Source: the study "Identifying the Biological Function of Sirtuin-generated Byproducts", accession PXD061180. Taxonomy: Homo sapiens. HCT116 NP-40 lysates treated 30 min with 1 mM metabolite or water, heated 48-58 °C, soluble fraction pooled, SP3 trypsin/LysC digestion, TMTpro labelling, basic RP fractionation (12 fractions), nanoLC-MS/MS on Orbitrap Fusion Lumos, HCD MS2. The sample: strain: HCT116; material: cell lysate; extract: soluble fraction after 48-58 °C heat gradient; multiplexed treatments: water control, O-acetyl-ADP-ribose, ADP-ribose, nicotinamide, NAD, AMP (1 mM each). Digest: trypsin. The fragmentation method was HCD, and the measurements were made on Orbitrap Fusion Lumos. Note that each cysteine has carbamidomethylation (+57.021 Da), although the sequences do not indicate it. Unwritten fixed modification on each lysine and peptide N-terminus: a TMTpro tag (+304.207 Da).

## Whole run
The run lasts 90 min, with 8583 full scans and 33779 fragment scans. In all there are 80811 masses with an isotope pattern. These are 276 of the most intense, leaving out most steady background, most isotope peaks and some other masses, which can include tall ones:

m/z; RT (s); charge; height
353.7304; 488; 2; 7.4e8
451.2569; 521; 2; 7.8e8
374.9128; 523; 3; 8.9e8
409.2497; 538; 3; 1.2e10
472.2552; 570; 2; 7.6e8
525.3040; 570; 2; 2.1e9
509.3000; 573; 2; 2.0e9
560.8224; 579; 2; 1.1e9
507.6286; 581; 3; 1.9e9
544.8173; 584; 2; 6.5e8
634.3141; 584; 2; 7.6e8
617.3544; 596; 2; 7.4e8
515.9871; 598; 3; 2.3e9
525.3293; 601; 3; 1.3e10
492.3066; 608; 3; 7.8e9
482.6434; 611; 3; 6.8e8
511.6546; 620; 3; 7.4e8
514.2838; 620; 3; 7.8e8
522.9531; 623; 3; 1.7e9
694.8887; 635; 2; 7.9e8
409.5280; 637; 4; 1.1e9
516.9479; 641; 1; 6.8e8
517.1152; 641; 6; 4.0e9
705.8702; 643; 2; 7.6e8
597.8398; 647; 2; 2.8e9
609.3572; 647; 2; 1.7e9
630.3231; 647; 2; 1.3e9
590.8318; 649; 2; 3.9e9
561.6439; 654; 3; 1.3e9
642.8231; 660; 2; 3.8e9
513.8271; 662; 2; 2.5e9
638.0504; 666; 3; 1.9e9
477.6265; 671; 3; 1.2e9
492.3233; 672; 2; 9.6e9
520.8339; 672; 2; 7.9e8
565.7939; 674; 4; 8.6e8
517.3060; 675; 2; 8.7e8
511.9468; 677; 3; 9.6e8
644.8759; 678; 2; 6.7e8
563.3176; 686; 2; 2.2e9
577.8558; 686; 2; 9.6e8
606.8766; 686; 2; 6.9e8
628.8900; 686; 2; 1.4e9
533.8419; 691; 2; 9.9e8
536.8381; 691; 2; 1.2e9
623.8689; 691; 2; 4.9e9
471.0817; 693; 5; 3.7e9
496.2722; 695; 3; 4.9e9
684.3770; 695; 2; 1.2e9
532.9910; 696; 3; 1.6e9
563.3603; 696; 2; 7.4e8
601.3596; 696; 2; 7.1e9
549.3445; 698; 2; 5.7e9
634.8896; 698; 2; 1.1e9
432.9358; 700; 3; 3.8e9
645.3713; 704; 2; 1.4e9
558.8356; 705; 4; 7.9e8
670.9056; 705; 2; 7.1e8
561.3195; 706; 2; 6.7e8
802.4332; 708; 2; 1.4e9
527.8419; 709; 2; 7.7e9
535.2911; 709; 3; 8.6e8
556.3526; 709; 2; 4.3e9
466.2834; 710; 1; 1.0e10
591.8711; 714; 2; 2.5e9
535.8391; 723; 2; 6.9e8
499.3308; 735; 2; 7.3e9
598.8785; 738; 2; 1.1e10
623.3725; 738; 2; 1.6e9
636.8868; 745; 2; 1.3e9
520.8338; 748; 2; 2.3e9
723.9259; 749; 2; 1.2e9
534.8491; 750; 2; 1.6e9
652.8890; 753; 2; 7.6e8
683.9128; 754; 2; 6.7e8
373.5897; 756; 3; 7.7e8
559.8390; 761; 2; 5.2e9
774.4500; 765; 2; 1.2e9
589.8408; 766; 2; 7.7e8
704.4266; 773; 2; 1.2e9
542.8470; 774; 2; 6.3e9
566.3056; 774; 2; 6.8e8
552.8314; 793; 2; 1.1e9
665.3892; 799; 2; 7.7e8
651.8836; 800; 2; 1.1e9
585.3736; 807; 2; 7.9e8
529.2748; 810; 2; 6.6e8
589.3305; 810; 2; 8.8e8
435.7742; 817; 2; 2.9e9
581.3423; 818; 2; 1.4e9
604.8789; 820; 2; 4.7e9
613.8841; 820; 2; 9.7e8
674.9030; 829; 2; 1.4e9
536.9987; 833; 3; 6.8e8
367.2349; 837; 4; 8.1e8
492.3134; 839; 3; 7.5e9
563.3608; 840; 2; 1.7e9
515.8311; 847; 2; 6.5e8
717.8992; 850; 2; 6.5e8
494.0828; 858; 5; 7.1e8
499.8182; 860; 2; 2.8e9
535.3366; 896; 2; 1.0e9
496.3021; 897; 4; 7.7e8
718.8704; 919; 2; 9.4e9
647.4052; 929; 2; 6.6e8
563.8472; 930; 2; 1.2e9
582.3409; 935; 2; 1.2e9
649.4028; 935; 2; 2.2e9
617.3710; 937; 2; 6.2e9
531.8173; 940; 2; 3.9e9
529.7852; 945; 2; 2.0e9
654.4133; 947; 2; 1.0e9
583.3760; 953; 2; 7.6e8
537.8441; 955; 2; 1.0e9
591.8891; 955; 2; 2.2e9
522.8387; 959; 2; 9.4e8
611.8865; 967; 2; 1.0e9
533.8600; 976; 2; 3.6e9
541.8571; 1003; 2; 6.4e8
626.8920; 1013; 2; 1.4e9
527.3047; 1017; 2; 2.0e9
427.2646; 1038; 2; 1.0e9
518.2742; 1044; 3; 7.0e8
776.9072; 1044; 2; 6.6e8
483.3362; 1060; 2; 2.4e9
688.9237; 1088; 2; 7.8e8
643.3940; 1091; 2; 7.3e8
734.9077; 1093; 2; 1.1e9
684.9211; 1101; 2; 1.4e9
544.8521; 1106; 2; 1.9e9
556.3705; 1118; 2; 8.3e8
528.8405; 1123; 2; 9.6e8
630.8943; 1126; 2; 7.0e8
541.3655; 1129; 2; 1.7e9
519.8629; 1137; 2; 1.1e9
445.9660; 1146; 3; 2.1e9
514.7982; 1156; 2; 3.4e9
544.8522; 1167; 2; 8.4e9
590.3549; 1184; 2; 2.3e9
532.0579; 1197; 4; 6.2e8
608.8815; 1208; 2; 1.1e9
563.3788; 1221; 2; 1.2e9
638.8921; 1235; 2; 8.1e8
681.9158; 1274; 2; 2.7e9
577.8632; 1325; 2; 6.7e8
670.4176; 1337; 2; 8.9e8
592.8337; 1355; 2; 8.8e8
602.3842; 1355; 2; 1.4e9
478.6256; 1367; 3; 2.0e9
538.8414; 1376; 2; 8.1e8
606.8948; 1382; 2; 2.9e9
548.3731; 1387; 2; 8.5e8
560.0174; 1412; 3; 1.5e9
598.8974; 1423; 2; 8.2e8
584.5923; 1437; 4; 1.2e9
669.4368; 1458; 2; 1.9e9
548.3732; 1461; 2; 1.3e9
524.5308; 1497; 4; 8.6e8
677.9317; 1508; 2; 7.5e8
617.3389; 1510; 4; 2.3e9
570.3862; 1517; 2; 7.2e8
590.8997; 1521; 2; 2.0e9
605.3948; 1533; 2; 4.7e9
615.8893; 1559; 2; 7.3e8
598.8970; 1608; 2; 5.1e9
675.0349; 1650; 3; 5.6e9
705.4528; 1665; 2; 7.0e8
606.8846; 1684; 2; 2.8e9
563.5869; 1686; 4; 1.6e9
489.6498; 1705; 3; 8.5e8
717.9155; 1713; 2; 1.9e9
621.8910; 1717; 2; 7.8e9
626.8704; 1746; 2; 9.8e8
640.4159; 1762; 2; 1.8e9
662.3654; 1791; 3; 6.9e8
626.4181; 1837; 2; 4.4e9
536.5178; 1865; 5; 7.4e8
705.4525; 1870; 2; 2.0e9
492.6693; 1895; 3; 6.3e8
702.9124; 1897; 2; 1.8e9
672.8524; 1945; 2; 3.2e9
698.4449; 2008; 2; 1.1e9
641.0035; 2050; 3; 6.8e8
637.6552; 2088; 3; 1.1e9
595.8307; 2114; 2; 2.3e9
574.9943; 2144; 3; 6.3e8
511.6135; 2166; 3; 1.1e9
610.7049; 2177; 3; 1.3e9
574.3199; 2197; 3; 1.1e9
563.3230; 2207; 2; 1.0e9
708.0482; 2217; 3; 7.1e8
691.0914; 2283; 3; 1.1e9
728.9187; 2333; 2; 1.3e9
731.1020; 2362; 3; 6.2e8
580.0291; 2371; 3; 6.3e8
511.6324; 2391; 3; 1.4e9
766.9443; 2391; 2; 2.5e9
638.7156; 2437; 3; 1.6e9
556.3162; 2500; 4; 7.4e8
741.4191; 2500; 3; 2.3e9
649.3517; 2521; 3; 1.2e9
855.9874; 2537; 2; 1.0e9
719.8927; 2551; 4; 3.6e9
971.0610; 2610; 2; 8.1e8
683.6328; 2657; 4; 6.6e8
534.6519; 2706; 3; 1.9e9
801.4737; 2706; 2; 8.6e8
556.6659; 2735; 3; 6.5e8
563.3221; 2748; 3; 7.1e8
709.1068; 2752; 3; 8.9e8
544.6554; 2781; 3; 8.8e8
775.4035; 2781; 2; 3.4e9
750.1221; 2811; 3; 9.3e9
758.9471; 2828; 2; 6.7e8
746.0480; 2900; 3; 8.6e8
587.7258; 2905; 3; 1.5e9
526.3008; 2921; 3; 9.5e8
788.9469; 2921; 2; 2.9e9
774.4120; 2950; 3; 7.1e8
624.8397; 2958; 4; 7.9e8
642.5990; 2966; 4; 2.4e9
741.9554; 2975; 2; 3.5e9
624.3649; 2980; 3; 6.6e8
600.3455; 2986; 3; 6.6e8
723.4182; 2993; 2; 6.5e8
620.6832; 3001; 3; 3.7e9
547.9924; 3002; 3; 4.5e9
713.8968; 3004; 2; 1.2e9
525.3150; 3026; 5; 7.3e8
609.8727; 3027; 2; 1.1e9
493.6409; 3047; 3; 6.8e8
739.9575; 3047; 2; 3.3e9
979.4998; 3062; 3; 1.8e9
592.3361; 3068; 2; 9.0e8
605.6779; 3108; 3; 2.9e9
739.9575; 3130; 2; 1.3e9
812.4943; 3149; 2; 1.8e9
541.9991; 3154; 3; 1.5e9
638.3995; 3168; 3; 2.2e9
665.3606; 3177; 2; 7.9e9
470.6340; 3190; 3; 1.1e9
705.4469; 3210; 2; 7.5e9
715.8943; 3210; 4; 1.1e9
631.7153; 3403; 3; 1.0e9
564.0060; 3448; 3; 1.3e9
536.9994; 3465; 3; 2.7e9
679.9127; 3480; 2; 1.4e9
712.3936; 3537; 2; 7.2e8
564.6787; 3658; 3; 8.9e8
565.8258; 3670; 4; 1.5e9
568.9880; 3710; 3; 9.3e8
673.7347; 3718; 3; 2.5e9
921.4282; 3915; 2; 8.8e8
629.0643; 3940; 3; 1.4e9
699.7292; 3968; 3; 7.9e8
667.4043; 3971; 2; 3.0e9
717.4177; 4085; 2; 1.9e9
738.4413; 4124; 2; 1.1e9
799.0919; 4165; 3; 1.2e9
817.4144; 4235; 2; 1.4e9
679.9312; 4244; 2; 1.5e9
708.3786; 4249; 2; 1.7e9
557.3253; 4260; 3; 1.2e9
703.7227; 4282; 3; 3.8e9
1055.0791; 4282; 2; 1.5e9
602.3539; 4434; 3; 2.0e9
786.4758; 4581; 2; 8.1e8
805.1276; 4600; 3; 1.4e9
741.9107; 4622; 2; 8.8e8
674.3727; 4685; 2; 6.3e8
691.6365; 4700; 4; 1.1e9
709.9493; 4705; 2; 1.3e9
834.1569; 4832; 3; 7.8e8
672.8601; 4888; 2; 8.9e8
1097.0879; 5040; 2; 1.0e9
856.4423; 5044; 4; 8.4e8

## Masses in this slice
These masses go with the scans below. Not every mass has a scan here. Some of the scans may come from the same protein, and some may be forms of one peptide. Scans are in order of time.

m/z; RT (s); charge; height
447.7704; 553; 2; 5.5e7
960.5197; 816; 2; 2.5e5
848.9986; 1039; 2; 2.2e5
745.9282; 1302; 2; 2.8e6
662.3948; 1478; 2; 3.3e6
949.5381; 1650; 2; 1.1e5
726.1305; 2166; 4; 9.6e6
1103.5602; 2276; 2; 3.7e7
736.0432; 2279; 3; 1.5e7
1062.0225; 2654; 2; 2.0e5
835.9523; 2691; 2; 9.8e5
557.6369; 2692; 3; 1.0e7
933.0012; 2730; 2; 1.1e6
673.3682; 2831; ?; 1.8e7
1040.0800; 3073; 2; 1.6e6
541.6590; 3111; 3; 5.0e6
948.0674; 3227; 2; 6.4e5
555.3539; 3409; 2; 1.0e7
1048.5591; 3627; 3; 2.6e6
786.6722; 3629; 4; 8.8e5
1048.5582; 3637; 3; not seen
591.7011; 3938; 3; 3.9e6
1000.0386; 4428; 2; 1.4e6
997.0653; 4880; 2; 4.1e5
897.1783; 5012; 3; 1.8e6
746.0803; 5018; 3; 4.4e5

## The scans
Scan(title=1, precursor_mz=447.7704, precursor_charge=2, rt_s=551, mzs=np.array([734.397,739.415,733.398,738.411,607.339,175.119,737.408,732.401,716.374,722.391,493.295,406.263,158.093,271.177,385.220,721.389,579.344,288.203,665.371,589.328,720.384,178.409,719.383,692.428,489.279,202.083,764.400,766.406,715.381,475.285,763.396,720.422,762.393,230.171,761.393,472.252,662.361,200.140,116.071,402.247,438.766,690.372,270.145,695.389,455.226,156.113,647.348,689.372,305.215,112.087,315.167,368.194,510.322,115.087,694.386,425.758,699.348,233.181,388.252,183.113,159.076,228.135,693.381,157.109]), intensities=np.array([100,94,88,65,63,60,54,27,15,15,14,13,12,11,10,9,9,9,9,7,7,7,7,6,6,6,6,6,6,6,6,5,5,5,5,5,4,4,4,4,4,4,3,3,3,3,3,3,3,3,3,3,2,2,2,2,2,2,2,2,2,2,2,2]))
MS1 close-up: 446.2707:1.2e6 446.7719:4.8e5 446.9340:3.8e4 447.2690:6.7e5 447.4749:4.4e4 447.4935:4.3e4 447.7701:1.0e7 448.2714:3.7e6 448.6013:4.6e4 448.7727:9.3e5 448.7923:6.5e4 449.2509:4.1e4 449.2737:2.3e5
Call: unknown

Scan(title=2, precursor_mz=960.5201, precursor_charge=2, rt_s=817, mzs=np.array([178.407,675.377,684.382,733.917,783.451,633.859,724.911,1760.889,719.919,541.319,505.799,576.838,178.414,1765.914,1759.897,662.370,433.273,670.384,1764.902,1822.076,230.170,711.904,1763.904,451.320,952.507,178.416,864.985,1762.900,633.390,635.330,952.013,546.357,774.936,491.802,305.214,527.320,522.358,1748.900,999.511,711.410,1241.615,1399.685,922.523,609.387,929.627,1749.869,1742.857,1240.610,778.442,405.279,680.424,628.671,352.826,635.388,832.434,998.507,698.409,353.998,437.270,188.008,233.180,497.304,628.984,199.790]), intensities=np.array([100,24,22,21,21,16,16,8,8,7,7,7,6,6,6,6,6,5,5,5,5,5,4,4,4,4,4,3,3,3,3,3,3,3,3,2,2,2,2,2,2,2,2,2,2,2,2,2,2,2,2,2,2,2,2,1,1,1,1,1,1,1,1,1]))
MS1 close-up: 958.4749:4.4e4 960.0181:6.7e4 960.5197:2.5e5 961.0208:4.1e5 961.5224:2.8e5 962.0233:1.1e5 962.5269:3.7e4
Call: QLSYSDNQASAK
Confidence: 90%
Next best: -
From: Ubiquitin carboxyl-terminal hydrolase 37 (USP37, Q86T82)
Annotation:
ion	m/z
y1	451.32
y2	522.36
y3	609.39
y4	680.42
y6	922.52
b1	433.27
b2	546.36
b3	633.39
b6	998.51
b8	1240.61
y9-H2O^2	635.33
b4-H2O	778.44
a1	405.28
parent-NH3^2	952.01
whole tag	305.21
parent-NH3^2 M+1	952.51
b8 M+1	1241.62

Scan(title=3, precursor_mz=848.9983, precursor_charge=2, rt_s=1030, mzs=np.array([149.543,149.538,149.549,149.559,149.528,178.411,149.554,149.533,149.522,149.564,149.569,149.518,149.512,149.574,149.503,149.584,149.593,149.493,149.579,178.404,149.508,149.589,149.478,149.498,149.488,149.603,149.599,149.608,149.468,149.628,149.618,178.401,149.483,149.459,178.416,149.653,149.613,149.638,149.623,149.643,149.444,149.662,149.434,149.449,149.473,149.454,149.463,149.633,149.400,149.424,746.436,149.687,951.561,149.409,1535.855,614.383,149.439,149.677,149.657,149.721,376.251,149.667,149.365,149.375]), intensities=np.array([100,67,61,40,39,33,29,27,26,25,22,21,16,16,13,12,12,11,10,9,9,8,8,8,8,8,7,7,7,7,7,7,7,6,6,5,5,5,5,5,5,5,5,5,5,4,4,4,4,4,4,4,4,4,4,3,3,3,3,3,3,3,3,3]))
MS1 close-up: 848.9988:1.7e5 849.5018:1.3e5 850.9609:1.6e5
Call: no confident match

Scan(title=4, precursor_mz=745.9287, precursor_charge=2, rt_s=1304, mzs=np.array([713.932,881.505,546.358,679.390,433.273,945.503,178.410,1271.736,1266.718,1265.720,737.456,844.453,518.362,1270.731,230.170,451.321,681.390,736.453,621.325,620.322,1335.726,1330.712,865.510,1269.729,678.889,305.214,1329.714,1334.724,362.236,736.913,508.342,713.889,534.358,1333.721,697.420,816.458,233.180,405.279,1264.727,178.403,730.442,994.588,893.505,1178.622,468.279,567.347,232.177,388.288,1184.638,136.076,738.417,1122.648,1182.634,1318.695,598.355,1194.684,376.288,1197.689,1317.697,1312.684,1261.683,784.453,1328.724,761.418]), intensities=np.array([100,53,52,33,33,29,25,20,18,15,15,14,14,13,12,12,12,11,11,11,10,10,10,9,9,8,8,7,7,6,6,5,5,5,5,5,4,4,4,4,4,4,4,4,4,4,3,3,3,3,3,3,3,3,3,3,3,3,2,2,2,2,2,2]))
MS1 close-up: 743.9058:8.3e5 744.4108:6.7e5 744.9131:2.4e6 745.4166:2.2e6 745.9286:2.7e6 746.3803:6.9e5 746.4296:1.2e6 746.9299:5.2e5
Call: GAIPSYM(+15.99)K
Confidence: 99%
Next best: -
From: Serine/threonine-protein kinase 38 (STK38, Q15208)
Annotation:
ion	m/z
y1	451.32
y2	598.36
y3	761.42
y5	945.50
b1	362.24
b2	433.27
b3	546.36
b5	730.44
b6	893.51
y2-CH4SO	534.36
y3-CH4SO	697.42
y4-CH4SO	784.45
y5-CH4SO	881.51
y6-CH4SO	994.59
a2	405.28
a3	518.36
a6	865.51
parent-CH4SO^2	713.93
immonium Y	136.08
whole tag	305.21

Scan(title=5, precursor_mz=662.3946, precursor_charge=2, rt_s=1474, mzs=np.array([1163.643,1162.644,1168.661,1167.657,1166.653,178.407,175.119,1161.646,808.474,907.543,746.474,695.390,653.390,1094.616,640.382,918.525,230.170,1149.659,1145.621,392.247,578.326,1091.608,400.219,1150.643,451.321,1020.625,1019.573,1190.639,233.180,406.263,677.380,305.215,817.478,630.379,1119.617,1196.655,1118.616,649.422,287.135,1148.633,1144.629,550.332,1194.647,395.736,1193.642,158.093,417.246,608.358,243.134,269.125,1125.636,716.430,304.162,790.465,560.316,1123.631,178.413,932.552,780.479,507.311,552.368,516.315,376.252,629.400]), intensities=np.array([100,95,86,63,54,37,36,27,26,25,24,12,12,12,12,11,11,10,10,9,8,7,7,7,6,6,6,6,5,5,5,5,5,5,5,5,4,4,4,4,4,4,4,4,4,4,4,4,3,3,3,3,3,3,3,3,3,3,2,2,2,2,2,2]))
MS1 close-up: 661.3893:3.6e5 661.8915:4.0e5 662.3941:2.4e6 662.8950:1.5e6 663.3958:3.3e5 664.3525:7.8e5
Call: TTTSLVLER
Confidence: 99%
Next best: -
From: Single-stranded DNA-binding protein, mitochondrial (SSBP1, Q04837)
Annotation:
ion	m/z
y1	175.12
y2	304.16
y3	417.25
y4	516.32
y5	629.40
y6	716.43
y7	817.48
y8	918.53
b1	406.26
b2	507.31
b3	608.36
b4	695.39
b5	808.47
b6	907.54
b7	1020.63
b8	1149.66
y1-NH3	158.09
y2-NH3	287.14
y3-NH3	400.22
b4-H2O	677.38
b5-H2O	790.47
a5	780.48
parent-H2O^2	653.39
whole tag	305.22

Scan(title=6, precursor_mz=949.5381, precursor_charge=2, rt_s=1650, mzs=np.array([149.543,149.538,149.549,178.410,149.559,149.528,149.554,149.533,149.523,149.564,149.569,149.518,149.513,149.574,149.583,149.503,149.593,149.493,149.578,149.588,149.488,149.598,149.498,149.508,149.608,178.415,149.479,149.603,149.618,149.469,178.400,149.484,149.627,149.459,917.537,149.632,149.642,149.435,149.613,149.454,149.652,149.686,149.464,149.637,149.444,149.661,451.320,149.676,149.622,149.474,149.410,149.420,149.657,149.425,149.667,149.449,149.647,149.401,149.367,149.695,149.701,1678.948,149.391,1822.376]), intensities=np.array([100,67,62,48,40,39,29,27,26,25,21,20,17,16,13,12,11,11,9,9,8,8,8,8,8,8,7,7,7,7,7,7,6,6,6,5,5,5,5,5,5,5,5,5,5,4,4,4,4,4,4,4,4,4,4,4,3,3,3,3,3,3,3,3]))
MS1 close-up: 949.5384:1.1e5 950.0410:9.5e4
Call: DAM(+15.99)NAAIQQAIK
Confidence: 60%
Next best: -
From: Cytoplasmic 60S subunit biogenesis factor ZNF622 (ZNF622, Q969S3), if the peptide is right
Annotation:
ion	m/z
y1	451.32
parent-CH4SO^2	917.54

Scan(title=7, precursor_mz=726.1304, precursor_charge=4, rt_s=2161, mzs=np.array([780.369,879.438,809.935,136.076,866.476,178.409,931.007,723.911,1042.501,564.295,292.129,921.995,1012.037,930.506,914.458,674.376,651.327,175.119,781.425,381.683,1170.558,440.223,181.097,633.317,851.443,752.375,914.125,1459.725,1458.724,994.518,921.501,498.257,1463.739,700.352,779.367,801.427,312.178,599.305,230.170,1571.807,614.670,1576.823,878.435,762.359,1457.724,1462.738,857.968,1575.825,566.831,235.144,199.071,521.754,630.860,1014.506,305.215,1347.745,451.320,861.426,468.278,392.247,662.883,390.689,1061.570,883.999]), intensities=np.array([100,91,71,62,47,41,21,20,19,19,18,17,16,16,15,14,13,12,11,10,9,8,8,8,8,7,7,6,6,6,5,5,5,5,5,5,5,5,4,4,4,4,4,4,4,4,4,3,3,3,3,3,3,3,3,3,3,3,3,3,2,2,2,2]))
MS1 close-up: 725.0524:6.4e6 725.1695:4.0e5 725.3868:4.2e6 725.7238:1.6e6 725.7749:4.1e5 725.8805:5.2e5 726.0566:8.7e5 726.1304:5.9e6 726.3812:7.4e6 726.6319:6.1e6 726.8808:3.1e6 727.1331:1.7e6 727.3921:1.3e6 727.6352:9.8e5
Call: SGDSEVYQLGDVSQKTTWHR
Confidence: 99%
Next best: -
From: Single-stranded DNA-binding protein, mitochondrial (SSBP1, Q04837)
Annotation:
ion	m/z
y1	175.12
y2	312.18
y3	498.26
y4	599.31
y5	700.35
y6^2	566.83
y7^2	630.86
y8	1347.75
y8^2	674.38
y9^2	723.91
y10^2	781.43
y11^2	809.94
y12^2	866.48
y13^2	930.51
y14^2	1012.04
y15^2	1061.57
b1	392.25
b3	564.30
b4	651.33
b5	780.37
b6	879.44
b7	1042.50
b8	1170.56
y11-NH3^2	801.43
y12-NH3^2	857.97
y13-H2O^2	921.50
y13-NH3^2	922.00
b4-H2O	633.32
b5-H2O	762.36
b6-H2O	861.43
a5	752.38
a6	851.44
a7	1014.51
internal-YQ	292.13
immonium Y	136.08
whole tag	305.22
y13^2 M+1	931.01

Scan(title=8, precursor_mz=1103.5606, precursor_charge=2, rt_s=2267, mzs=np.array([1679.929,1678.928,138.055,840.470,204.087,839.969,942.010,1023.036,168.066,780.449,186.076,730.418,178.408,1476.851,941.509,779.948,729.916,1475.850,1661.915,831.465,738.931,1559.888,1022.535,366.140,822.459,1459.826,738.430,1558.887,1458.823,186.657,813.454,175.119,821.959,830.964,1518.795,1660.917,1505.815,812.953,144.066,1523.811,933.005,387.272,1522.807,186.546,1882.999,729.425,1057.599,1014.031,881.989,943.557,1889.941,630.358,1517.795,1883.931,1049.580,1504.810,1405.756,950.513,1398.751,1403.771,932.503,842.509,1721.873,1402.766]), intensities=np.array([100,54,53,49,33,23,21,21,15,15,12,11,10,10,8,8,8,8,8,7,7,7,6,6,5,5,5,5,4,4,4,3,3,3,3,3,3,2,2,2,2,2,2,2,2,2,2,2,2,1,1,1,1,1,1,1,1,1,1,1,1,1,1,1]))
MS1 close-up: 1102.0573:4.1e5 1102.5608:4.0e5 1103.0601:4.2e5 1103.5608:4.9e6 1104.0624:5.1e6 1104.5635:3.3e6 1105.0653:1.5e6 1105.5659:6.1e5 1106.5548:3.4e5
Call: N(+730.26)NTIVNELVR
Confidence: 90%
Next best: -
From: Lysosomal alpha-glucosidase (GAA, P10253)
Annotation:
ion	m/z
y1	175.12
y3	387.27
y5	630.36
y6	729.43
y7	842.51
y8	943.56
y9	1057.60
HexNAc fragment oxonium	138.06
HexNAc fragment oxonium	144.07
HexNAc-2H2O oxonium	168.07
HexNAc-H2O oxonium	186.08
HexNAc oxonium	204.09
HexHexNAc oxonium	366.14
Y0^2	738.43
Y1^2	839.97
Y2^2	941.51
Y3^2	1022.54
Y0	1475.85
Y1	1678.93
Y0^2 M+1	738.93
Y0 M+1	1476.85
Y1 M+1	1679.93

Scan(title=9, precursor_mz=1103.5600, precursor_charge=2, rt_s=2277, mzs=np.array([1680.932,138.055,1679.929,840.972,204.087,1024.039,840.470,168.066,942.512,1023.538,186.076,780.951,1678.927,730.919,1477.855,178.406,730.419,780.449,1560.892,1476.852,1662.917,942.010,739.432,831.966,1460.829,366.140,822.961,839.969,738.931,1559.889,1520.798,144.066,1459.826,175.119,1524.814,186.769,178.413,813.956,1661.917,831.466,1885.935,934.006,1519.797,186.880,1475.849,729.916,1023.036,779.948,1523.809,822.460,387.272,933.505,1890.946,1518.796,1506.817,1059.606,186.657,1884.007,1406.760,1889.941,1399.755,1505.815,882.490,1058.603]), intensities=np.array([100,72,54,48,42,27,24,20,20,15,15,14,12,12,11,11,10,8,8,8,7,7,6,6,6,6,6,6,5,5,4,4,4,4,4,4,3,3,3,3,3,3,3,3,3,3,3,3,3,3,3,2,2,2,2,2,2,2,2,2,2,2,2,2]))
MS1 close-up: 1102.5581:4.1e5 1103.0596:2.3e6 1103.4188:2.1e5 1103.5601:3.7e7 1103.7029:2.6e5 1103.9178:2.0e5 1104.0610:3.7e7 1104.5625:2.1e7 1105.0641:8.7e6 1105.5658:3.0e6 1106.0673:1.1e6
Call: N(+730.26)NTIVNELVR
Confidence: 90%
Next best: -
From: Lysosomal alpha-glucosidase (GAA, P10253)
Annotation:
ion	m/z
y1	175.12
y3	387.27
b4-NH3	730.42
HexNAc fragment oxonium	138.06
HexNAc fragment oxonium	144.07
HexNAc-2H2O oxonium	168.07
HexNAc-H2O oxonium	186.08
HexNAc oxonium	204.09
HexHexNAc oxonium	366.14
Y1^2	839.97
Y0	1475.85
Y1	1678.93

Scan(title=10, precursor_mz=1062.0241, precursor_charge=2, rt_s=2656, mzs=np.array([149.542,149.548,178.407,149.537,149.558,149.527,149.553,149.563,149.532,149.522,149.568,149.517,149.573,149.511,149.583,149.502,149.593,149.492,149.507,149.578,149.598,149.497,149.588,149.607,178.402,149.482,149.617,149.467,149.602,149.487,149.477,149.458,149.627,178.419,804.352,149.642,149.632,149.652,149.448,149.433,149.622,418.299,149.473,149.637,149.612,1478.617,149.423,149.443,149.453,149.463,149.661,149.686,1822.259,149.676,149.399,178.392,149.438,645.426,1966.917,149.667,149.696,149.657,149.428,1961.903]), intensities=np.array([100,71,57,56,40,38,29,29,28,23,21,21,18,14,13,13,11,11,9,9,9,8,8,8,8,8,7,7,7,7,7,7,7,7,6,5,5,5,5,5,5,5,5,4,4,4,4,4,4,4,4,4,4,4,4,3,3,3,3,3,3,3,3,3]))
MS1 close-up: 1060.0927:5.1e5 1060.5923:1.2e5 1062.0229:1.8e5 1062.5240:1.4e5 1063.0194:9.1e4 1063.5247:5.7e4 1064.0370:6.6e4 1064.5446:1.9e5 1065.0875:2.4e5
Call: no peptide assigned

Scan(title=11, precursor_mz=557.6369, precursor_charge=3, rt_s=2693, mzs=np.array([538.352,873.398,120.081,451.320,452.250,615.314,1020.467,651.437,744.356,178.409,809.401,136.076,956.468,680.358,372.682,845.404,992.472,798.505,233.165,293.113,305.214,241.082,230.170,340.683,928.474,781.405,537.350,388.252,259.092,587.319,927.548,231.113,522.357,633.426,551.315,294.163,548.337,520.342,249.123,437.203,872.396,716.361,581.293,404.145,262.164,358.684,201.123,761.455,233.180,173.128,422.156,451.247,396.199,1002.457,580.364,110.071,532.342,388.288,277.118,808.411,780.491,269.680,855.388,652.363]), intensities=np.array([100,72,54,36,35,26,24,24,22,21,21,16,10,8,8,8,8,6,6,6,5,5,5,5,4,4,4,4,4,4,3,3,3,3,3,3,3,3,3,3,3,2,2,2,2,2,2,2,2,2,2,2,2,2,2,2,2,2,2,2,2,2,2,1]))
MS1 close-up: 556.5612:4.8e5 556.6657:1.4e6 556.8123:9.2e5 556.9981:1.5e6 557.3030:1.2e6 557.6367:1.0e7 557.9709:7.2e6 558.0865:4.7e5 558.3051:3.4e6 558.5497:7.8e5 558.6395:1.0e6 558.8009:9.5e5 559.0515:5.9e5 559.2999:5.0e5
Call: M(+15.99)YEEFLSK
Confidence: 99%
Next best: -
From: cAMP-dependent protein kinase type I-beta regulatory subunit (PRKAR1B, P31321) (or a close relative)
Annotation:
ion	m/z
y1	451.32
y2	538.35
y2^2	269.68
y3	651.44
y4	798.51
y5	927.55
b1	452.25
b2	615.31
b3	744.36
b4	873.40
b5	1020.47
y2-H2O	520.34
y3-H2O	633.43
y4-H2O	780.49
b2-CH4SO	551.32
b3-CH4SO	680.36
b4-CH4SO	809.40
b4-H2O	855.39
b5-CH4SO	956.47
b5-H2O	1002.46
a2	587.32
a3	716.36
a4	845.40
a5	992.47
internal-LS-CO	173.13
internal-LS	201.12
internal-EE-H2O	241.08
internal-EF-CO	249.12
internal-EE	259.09
internal-EF	277.12
internal-YE	293.11
internal-YEE-H2O	404.15
internal-YEE	422.16
immonium F	120.08
immonium Y	136.08
whole tag	305.21

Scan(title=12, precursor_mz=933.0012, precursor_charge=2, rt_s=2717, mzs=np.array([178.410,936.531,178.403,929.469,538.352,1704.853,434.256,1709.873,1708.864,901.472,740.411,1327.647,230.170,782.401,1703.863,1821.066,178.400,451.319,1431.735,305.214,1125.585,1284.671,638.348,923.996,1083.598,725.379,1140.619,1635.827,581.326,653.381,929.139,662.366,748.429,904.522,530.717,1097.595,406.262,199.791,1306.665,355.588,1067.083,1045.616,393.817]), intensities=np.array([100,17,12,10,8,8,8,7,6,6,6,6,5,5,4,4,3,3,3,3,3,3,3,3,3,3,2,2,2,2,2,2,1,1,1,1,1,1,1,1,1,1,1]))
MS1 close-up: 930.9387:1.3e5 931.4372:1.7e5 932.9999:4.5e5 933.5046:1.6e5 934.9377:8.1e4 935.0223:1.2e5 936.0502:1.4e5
Call: EFGSGFPVSDSK
Confidence: 99%
Next best: -
From: Lysine-specific demethylase 5C (KDM5C, P41229)
Annotation:
ion	m/z
y1	451.32
y2	538.35
y3	653.38
y4	740.41
y6	936.53
y7	1083.60
y8	1140.62
y10	1284.67
y11	1431.74
b1	434.26
b2	581.33
b3	638.35
b4	725.38
b5	782.40
b6	929.47
b8	1125.59
b10	1327.65
a1	406.26
a6	901.47
a8	1097.60
parent-H2O^2	924.00
whole tag	305.21

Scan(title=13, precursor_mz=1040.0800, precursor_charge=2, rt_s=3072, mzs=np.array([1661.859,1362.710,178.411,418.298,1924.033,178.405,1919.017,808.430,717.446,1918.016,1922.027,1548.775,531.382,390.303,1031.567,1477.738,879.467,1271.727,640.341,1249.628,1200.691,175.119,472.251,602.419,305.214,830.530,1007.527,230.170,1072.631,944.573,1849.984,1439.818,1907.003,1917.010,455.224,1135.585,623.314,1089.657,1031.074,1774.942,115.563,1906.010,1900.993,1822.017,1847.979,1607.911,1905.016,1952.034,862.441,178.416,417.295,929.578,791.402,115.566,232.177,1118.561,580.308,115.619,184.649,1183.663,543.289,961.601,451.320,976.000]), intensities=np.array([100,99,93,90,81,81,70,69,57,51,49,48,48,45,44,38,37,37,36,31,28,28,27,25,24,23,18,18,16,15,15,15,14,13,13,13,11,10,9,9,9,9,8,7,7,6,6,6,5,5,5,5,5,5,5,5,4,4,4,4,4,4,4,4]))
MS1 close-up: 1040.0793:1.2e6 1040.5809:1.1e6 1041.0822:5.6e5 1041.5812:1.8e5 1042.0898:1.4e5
Call: ILADLNQQAPAPAPAER
Confidence: 99%
Next best: -
From: Krueppel-like factor 13 (KLF13, Q9Y2Y9)
Annotation:
ion	m/z
y1	175.12
y4	472.25
y5	543.29
y6	640.34
y8	808.43
y9	879.47
y10	1007.53
y11	1135.59
y12	1249.63
y13	1362.71
y14	1477.74
y15	1548.78
y16	1661.86
b1	418.30
b2	531.38
b3	602.42
b4	717.45
b5	830.53
b6	944.57
b7	1072.63
b8	1200.69
b9	1271.73
b11	1439.82
b13	1607.91
y4-NH3	455.22
y6-NH3	623.31
y8-NH3	791.40
y9-NH3	862.44
y11-NH3	1118.56
b8-NH3	1183.66
a1	390.30
parent-H2O^2	1031.07
parent-NH3^2	1031.57
whole tag	305.21

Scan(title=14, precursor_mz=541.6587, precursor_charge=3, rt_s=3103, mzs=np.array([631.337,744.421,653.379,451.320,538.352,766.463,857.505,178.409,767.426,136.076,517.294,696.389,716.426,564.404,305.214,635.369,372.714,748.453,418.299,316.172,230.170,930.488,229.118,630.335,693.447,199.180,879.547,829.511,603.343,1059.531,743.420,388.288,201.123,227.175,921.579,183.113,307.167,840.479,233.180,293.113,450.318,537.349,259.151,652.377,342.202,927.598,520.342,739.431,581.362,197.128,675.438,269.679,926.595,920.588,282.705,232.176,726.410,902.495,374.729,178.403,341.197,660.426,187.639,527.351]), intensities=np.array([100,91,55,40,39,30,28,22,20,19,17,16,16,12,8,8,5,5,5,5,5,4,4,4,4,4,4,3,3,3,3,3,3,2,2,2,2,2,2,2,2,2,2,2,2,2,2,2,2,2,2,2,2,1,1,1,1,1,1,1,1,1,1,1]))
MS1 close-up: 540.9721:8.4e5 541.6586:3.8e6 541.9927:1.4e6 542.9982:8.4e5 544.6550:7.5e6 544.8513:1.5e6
Call: PDNLLLDSK
Confidence: 99%
Next best: -
From: Serine/threonine-protein kinase 38 (STK38, Q15208)
Annotation:
ion	m/z
y1	451.32
y2	538.35
y2^2	269.68
y3	653.38
y4	766.46
y5	879.55
b2	517.29
b3	631.34
b4	744.42
b5	857.51
y2-H2O	520.34
y3-H2O	635.37
y4-H2O	748.45
y4-H2O^2	374.73
b4-H2O	726.41
b5-NH3	840.48
a3	603.34
a4	716.43
a5	829.51
internal-LL-CO	199.18
internal-LD-CO	201.12
internal-LL	227.18
internal-LD	229.12
internal-LLD	342.20
whole tag	305.21

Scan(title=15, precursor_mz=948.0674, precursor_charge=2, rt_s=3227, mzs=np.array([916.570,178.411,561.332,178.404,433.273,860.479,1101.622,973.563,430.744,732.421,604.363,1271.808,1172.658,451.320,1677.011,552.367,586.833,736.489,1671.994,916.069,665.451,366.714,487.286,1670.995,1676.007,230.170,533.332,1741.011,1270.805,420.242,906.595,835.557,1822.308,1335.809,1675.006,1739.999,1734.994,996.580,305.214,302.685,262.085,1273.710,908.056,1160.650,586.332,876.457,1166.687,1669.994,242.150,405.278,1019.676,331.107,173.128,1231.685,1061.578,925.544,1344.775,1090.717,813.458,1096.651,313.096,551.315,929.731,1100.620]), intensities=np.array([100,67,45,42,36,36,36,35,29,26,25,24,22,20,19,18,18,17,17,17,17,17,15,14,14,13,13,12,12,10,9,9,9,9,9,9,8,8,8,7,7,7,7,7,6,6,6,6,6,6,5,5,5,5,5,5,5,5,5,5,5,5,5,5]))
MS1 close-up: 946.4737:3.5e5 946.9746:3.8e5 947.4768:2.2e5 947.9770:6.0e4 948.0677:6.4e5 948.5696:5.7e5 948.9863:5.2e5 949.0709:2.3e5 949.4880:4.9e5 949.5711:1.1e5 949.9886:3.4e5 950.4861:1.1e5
Call: QQPM(+15.99)ALAVALTK
Confidence: 99%
Next best: -
From: Lysosomal alpha-glucosidase (GAA, P10253)
Annotation:
ion	m/z
y1	451.32
y2	552.37
y3	665.45
y4	736.49
y5	835.56
y6	906.60
y7	1019.68
y8	1090.72
b1	433.27
b2	561.33
b5	876.46
y10-CH4SO	1270.81
b6-CH4SO	925.54
b7-CH4SO	996.58
b9-CH4SO	1166.69
a1	405.28
a2	533.33
parent-CH4SO^2	916.07
internal-AVA	242.15
whole tag	305.21

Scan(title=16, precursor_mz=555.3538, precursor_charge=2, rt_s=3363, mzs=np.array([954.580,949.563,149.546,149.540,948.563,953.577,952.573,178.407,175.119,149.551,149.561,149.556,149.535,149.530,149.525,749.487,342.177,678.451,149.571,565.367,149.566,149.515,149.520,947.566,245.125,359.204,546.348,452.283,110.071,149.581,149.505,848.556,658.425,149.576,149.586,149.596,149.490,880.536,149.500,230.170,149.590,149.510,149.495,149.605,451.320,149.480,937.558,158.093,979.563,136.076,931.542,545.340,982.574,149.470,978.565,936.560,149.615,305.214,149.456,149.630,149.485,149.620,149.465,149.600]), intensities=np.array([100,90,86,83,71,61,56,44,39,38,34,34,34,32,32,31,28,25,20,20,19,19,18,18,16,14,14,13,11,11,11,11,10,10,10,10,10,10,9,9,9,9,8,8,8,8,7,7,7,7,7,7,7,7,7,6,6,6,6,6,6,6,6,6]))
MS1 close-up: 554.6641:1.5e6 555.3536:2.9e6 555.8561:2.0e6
Call: FLLAVSR
Confidence: 75%
Next best: FILAVSR (15%)
The I/L forms fit the peaks equally well.
From: Elongator complex protein 2 (ELP2, Q6IA86) (or a close relative)
Annotation (first sequence):
ion	m/z
y1	175.12
y5	545.34
y6	658.43
b1	452.28
b2	565.37
b3	678.45
b4	749.49
b5	848.56
y1-NH3	158.09
y2-NH3	245.13
parent-H2O^2	546.35
whole tag	305.21

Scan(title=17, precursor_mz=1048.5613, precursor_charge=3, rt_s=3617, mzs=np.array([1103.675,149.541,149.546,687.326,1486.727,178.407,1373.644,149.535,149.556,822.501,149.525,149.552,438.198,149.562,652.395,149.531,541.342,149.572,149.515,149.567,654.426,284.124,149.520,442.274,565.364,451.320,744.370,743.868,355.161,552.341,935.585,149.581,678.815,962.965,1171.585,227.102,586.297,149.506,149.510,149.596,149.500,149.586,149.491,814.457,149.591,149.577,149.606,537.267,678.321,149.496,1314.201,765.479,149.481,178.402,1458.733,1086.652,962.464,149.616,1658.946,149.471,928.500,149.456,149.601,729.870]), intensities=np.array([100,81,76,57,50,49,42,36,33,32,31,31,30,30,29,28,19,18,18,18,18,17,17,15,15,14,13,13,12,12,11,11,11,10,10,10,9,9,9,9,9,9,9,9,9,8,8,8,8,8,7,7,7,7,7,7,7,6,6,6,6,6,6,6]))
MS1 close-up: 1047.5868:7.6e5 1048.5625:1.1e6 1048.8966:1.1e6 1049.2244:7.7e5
Call: HVLCNQDSDLPEGATVPALGLSNK
Confidence: 99%
Next best: -
From: Elongator complex protein 2 (ELP2, Q6IA86)
Annotation:
ion	m/z
y1	451.32
y2	565.36
y3	652.40
y4	765.48
y5	822.50
y6	935.59
y8	1103.68
y8^2	552.34
b1	442.27
b2	541.34
b3	654.43
b4	814.46
b5	928.50
b7	1171.59
b7^2	586.30
b9	1373.64
b9^2	687.33
b10	1486.73
b10^2	743.87
y8-NH3	1086.65
b9-H2O^2	678.32
b9-NH3^2	678.82
b15-H2O^2	962.46
b15-NH3^2	962.97
a10	1458.73
internal-PE	227.10
internal-PEG	284.12
internal-PEGA	355.16
b10^2 M+1	744.37

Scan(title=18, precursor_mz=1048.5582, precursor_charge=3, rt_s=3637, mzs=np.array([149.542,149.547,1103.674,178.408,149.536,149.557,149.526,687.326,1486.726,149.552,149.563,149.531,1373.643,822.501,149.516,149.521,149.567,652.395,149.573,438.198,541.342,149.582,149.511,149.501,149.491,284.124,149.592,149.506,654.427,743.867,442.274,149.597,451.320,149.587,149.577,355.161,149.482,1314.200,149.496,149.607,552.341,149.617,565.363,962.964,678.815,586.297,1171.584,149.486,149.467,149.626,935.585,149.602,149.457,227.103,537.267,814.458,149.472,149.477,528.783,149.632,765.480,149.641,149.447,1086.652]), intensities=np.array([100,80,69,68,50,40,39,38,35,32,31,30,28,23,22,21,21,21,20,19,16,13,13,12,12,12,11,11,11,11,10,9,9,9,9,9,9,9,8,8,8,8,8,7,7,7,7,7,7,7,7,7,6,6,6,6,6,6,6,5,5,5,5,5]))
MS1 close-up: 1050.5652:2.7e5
Same precursor as scan 17 and at about the same time. Shared peaks include scan 17's y1, y2, y3, y4, y5, y6, y8 and y8^2.
Call: HVLCNQDSDLPEGATVPALGLSNK
Confidence: 99%
Next best: -
From: Elongator complex protein 2 (ELP2, Q6IA86)
Annotation:
ion	m/z
y1	451.32
y2	565.36
y3	652.40
y4	765.48
y5	822.50
y6	935.59
y8	1103.67
y8^2	552.34
b1	442.27
b2	541.34
b3	654.43
b4	814.46
b6^2	528.78
b7	1171.58
b7^2	586.30
b9	1373.64
b9^2	687.33
b10	1486.73
b10^2	743.87
y8-NH3	1086.65
b9-NH3^2	678.82
b15-NH3^2	962.96
internal-PEG	284.12
internal-PEGA	355.16

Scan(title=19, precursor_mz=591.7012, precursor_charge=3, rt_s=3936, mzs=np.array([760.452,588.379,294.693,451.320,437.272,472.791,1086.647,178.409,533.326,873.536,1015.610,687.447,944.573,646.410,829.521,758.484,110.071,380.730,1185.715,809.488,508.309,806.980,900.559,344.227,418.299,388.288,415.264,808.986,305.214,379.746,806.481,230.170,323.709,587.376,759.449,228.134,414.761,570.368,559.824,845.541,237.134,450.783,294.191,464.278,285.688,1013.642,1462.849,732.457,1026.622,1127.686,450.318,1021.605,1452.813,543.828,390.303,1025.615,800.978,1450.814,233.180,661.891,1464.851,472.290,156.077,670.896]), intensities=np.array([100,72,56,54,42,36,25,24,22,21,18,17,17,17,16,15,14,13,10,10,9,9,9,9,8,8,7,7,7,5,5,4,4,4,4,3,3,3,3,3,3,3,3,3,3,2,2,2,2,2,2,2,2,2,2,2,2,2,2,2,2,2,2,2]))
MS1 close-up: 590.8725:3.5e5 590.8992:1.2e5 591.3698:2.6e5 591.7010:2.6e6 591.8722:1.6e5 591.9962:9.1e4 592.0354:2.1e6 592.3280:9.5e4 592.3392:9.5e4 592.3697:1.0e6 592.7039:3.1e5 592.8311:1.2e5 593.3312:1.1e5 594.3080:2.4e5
Call: LDLNLAAAVHK
Confidence: 99%
Next best: -
From: Lysine-specific demethylase 5C (KDM5C, P41229)
Annotation:
ion	m/z
y1	451.32
y2	588.38
y2^2	294.69
y3	687.45
y3^2	344.23
y4	758.48
y4^2	379.75
y5	829.52
y5^2	415.26
y6	900.56
y6^2	450.78
y7	1013.64
y8	1127.69
b1	418.30
b2	533.33
b3	646.41
b4	760.45
b5	873.54
b6	944.57
b7	1015.61
b8	1086.65
b9	1185.72
b10^2	661.89
y2-H2O	570.37
a1	390.30
a4	732.46
a5	845.54
internal-LN	228.13
internal-VH	237.13
immonium H	110.07
whole tag	305.21

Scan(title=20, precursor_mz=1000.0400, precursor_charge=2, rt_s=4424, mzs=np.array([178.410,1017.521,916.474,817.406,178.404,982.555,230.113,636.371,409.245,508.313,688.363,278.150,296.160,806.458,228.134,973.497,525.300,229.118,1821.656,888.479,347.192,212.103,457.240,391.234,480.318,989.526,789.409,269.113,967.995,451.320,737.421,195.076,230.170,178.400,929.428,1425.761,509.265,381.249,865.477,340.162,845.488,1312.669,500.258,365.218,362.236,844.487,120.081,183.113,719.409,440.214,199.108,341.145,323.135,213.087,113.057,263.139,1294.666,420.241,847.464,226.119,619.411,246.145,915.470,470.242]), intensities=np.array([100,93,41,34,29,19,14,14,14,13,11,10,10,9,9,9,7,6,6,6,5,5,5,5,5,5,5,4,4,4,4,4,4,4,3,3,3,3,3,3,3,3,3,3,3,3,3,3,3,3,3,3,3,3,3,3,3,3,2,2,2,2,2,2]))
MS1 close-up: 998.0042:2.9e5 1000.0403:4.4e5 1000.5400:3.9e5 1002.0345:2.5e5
Call: GYYEVTPPTLVQTQV
Confidence: 99%
Next best: -
From: Asparagine--tRNA ligase, cytoplasmic (NARS1, O43776)
Annotation:
ion	m/z
y2	246.15
y3	347.19
y9	982.56
b1	362.24
b2	525.30
b3	688.36
b4	817.41
b5	916.47
b6	1017.52
b9	1312.67
b10	1425.76
y2-H2O	228.13
y2-NH3	229.12
y4-H2O	457.24
b9-H2O	1294.67
a4	789.41
a5	888.48
a6	989.53
internal-TPP-H2O	278.15
internal-TPP	296.16
internal-PPTL	409.25
internal-PPTLV	508.31
internal-PPTLVQ	636.37

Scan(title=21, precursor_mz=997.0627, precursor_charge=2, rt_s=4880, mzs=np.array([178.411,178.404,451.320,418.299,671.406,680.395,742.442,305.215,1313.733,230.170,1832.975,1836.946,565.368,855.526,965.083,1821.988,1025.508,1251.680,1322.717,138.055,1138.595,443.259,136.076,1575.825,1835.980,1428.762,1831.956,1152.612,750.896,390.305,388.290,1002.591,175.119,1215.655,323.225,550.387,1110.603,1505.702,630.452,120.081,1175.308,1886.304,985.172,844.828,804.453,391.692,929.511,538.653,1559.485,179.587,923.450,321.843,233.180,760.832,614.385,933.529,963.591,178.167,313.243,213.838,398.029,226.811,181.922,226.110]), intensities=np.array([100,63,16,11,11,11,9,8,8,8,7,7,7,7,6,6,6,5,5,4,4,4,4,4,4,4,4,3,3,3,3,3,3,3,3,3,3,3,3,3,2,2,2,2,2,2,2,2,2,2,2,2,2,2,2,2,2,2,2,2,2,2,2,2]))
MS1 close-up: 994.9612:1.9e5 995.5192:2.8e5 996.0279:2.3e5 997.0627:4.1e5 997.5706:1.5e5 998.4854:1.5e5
Call: IFDSEEILAGYK
Confidence: 99%
Next best: -
From: Asparagine--tRNA ligase, cytoplasmic (NARS1, O43776)
Annotation:
ion	m/z
y1	451.32
y2	614.39
y3	671.41
y4	742.44
y5	855.53
y9	1313.73
y10	1428.76
y11	1575.83
b1	418.30
b2	565.37
b3	680.40
b6	1025.51
b7	1138.60
b8	1251.68
b9	1322.72
a1	390.31
a7	1110.60
immonium F	120.08
immonium Y	136.08
whole tag	305.22

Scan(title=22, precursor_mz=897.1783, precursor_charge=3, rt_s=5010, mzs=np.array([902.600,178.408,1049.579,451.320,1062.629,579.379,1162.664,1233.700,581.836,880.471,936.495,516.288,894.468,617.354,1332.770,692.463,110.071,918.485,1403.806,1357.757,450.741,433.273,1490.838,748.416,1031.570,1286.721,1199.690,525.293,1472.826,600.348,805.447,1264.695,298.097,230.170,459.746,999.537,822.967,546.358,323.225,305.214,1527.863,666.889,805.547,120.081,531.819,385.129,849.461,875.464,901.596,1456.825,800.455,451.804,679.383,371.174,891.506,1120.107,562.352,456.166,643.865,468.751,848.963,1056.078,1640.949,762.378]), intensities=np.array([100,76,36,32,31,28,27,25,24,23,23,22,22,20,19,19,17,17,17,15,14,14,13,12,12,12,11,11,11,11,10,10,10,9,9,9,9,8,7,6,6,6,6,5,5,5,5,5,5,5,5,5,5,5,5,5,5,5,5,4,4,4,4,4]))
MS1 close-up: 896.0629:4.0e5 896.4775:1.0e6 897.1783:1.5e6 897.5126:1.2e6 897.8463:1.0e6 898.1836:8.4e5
Call: QLSDTSIIAVASHCPLLQK
Confidence: 99%
Next best: -
From: F-box/LRR-repeat protein 17 (FBXL17, Q9UF56)
Annotation:
ion	m/z
y1	451.32
y2	579.38
y3	692.46
y4	805.55
y5	902.60
y5^2	451.80
y6	1062.63
y6^2	531.82
y7	1199.69
y7^2	600.35
y8	1286.72
y8^2	643.87
y9	1357.76
y9^2	679.38
y10	1456.83
y11	1527.86
y12	1640.95
b1	433.27
b2	546.36
b4	748.42
b5	849.46
b6	936.50
b7	1049.58
b8	1162.66
b9	1233.70
b10	1332.77
b11	1403.81
b12	1490.84
b14^2	894.47
b16^2	999.54
b17^2	1056.08
b18^2	1120.11
y2-NH3	562.35
b6-H2O	918.49
b7-H2O	1031.57
b12-H2O	1472.83
b13-H2O^2	805.45
parent-NH3^3	891.51
internal-HC	298.10
internal-CPL	371.17
internal-SHC	385.13
internal-ASHC	456.17
immonium H	110.07
whole tag	305.21

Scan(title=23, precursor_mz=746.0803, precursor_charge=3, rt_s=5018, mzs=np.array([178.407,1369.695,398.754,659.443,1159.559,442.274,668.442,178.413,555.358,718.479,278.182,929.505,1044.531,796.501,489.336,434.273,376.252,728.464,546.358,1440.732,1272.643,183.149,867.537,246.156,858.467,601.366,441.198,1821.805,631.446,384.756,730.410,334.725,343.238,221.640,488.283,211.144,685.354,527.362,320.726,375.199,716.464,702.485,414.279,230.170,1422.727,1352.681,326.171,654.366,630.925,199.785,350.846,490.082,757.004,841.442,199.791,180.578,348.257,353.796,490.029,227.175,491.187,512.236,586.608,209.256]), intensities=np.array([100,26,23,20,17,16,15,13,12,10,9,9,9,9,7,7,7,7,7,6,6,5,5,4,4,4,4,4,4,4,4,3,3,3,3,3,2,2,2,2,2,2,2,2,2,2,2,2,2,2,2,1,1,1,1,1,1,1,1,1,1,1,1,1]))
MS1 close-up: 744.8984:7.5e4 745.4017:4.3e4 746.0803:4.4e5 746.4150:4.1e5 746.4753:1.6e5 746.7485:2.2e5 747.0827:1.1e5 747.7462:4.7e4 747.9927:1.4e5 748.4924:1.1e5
Call: HLLQAPLDDAQEILQ(+0.98)AR
Confidence: 99%
Next best: -
From: Protein transport protein Sec23B (SEC23B, Q15437)
Annotation:
ion	m/z
y2	246.16
y3	375.20
y4	488.28
y5	601.37
y6	730.41
y7	858.47
y8	929.51
y9	1044.53
y10	1159.56
y11	1272.64
y12	1369.70
y12^2	685.35
y13	1440.73
y15^2	841.44
b1	442.27
b1^2	221.64
b2	555.36
b2^2	278.18
b3	668.44
b3^2	334.73
b4	796.50
b4^2	398.75
b5	867.54
b5^2	434.27
b9^2	654.37
y12-NH3	1352.68
y13-H2O	1422.73
a1	414.28
a2	527.36
internal-PL-CO	183.15
internal-PL	211.14
internal-LL	227.18
internal-PLD	326.17
internal-PLDD	441.20
internal-PLDDA	512.24

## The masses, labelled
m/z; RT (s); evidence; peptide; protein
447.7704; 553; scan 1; unassigned; -
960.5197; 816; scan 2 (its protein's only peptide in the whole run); QLSYSDNQASAK; USP37 (rests on one peptide)
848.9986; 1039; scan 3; unassigned; -
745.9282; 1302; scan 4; GAIPSYM(+15.99)K; STK38
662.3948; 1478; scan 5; TTTSLVLER; SSBP1
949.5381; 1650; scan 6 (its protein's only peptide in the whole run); DAM(+15.99)NAAIQQAIK (uncertain); ZNF622, if the peptide is right (rests on one peptide)
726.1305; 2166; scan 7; SGDSEVYQLGDVSQKTTWHR; SSBP1
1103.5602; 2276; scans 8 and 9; N(+730.26)NTIVNELVR; GAA
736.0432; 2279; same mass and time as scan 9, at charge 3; N(+730.26)NTIVNELVR; GAA
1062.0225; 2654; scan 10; unassigned; -
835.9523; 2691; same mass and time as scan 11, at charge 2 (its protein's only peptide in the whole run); M(+15.99)YEEFLSK; PRKAR1B (or a close relative) (rests on one peptide)
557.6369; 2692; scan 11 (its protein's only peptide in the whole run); M(+15.99)YEEFLSK; PRKAR1B (or a close relative) (rests on one peptide)
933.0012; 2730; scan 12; EFGSGFPVSDSK; KDM5C
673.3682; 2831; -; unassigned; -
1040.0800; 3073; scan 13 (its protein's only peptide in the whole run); ILADLNQQAPAPAPAER; KLF13 (rests on one peptide)
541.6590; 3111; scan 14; PDNLLLDSK; STK38
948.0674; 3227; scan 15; QQPM(+15.99)ALAVALTK; GAA
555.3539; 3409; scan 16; FLLAVSR (I or L uncertain); ELP2 (or a close relative)
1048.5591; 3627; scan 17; HVLCNQDSDLPEGATVPALGLSNK; ELP2
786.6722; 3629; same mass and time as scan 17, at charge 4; HVLCNQDSDLPEGATVPALGLSNK; ELP2
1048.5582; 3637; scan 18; HVLCNQDSDLPEGATVPALGLSNK; ELP2
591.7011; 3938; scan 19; LDLNLAAAVHK; KDM5C
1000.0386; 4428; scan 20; GYYEVTPPTLVQTQV; NARS1
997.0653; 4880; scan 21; IFDSEEILAGYK; NARS1
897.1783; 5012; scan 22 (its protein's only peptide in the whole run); QLSDTSIIAVASHCPLLQK; FBXL17 (rests on one peptide)
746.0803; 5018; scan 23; HLLQAPLDDAQEILQ(+0.98)AR; SEC23B

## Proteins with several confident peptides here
- Scans 4 and 14: 2 peptides of Serine/threonine-protein kinase 38 (STK38, Q15208). These scans cover residues 215-223 and 455-462 of its 465 residues.
- Scans 5 and 7: 2 peptides of Single-stranded DNA-binding protein, mitochondrial (SSBP1, Q04837). These scans cover residues 20-28 and 67-86 of its 148 residues.
- Scans 8, 9 and 15: 2 peptides of Lysosomal alpha-glucosidase (GAA, P10253). These scans cover residues 838-849 and 882-891 of its 952 residues.
- Scans 12 and 19: 2 peptides of Lysine-specific demethylase 5C (KDM5C, P41229). These scans cover residues 448-459 and 658-668 of its 1560 residues.
- Scans 16, 17 and 18: 2 peptides of Elongator complex protein 2 (ELP2, Q6IA86). These scans cover residues 484-507 and 628-634 of its 826 residues. 1 of the peptides could also come from a close relative.
- Scans 20 and 21: 2 peptides of Asparagine--tRNA ligase, cytoplasmic (NARS1, O43776). These scans cover residues 264-278 and 479-490 of its 548 residues.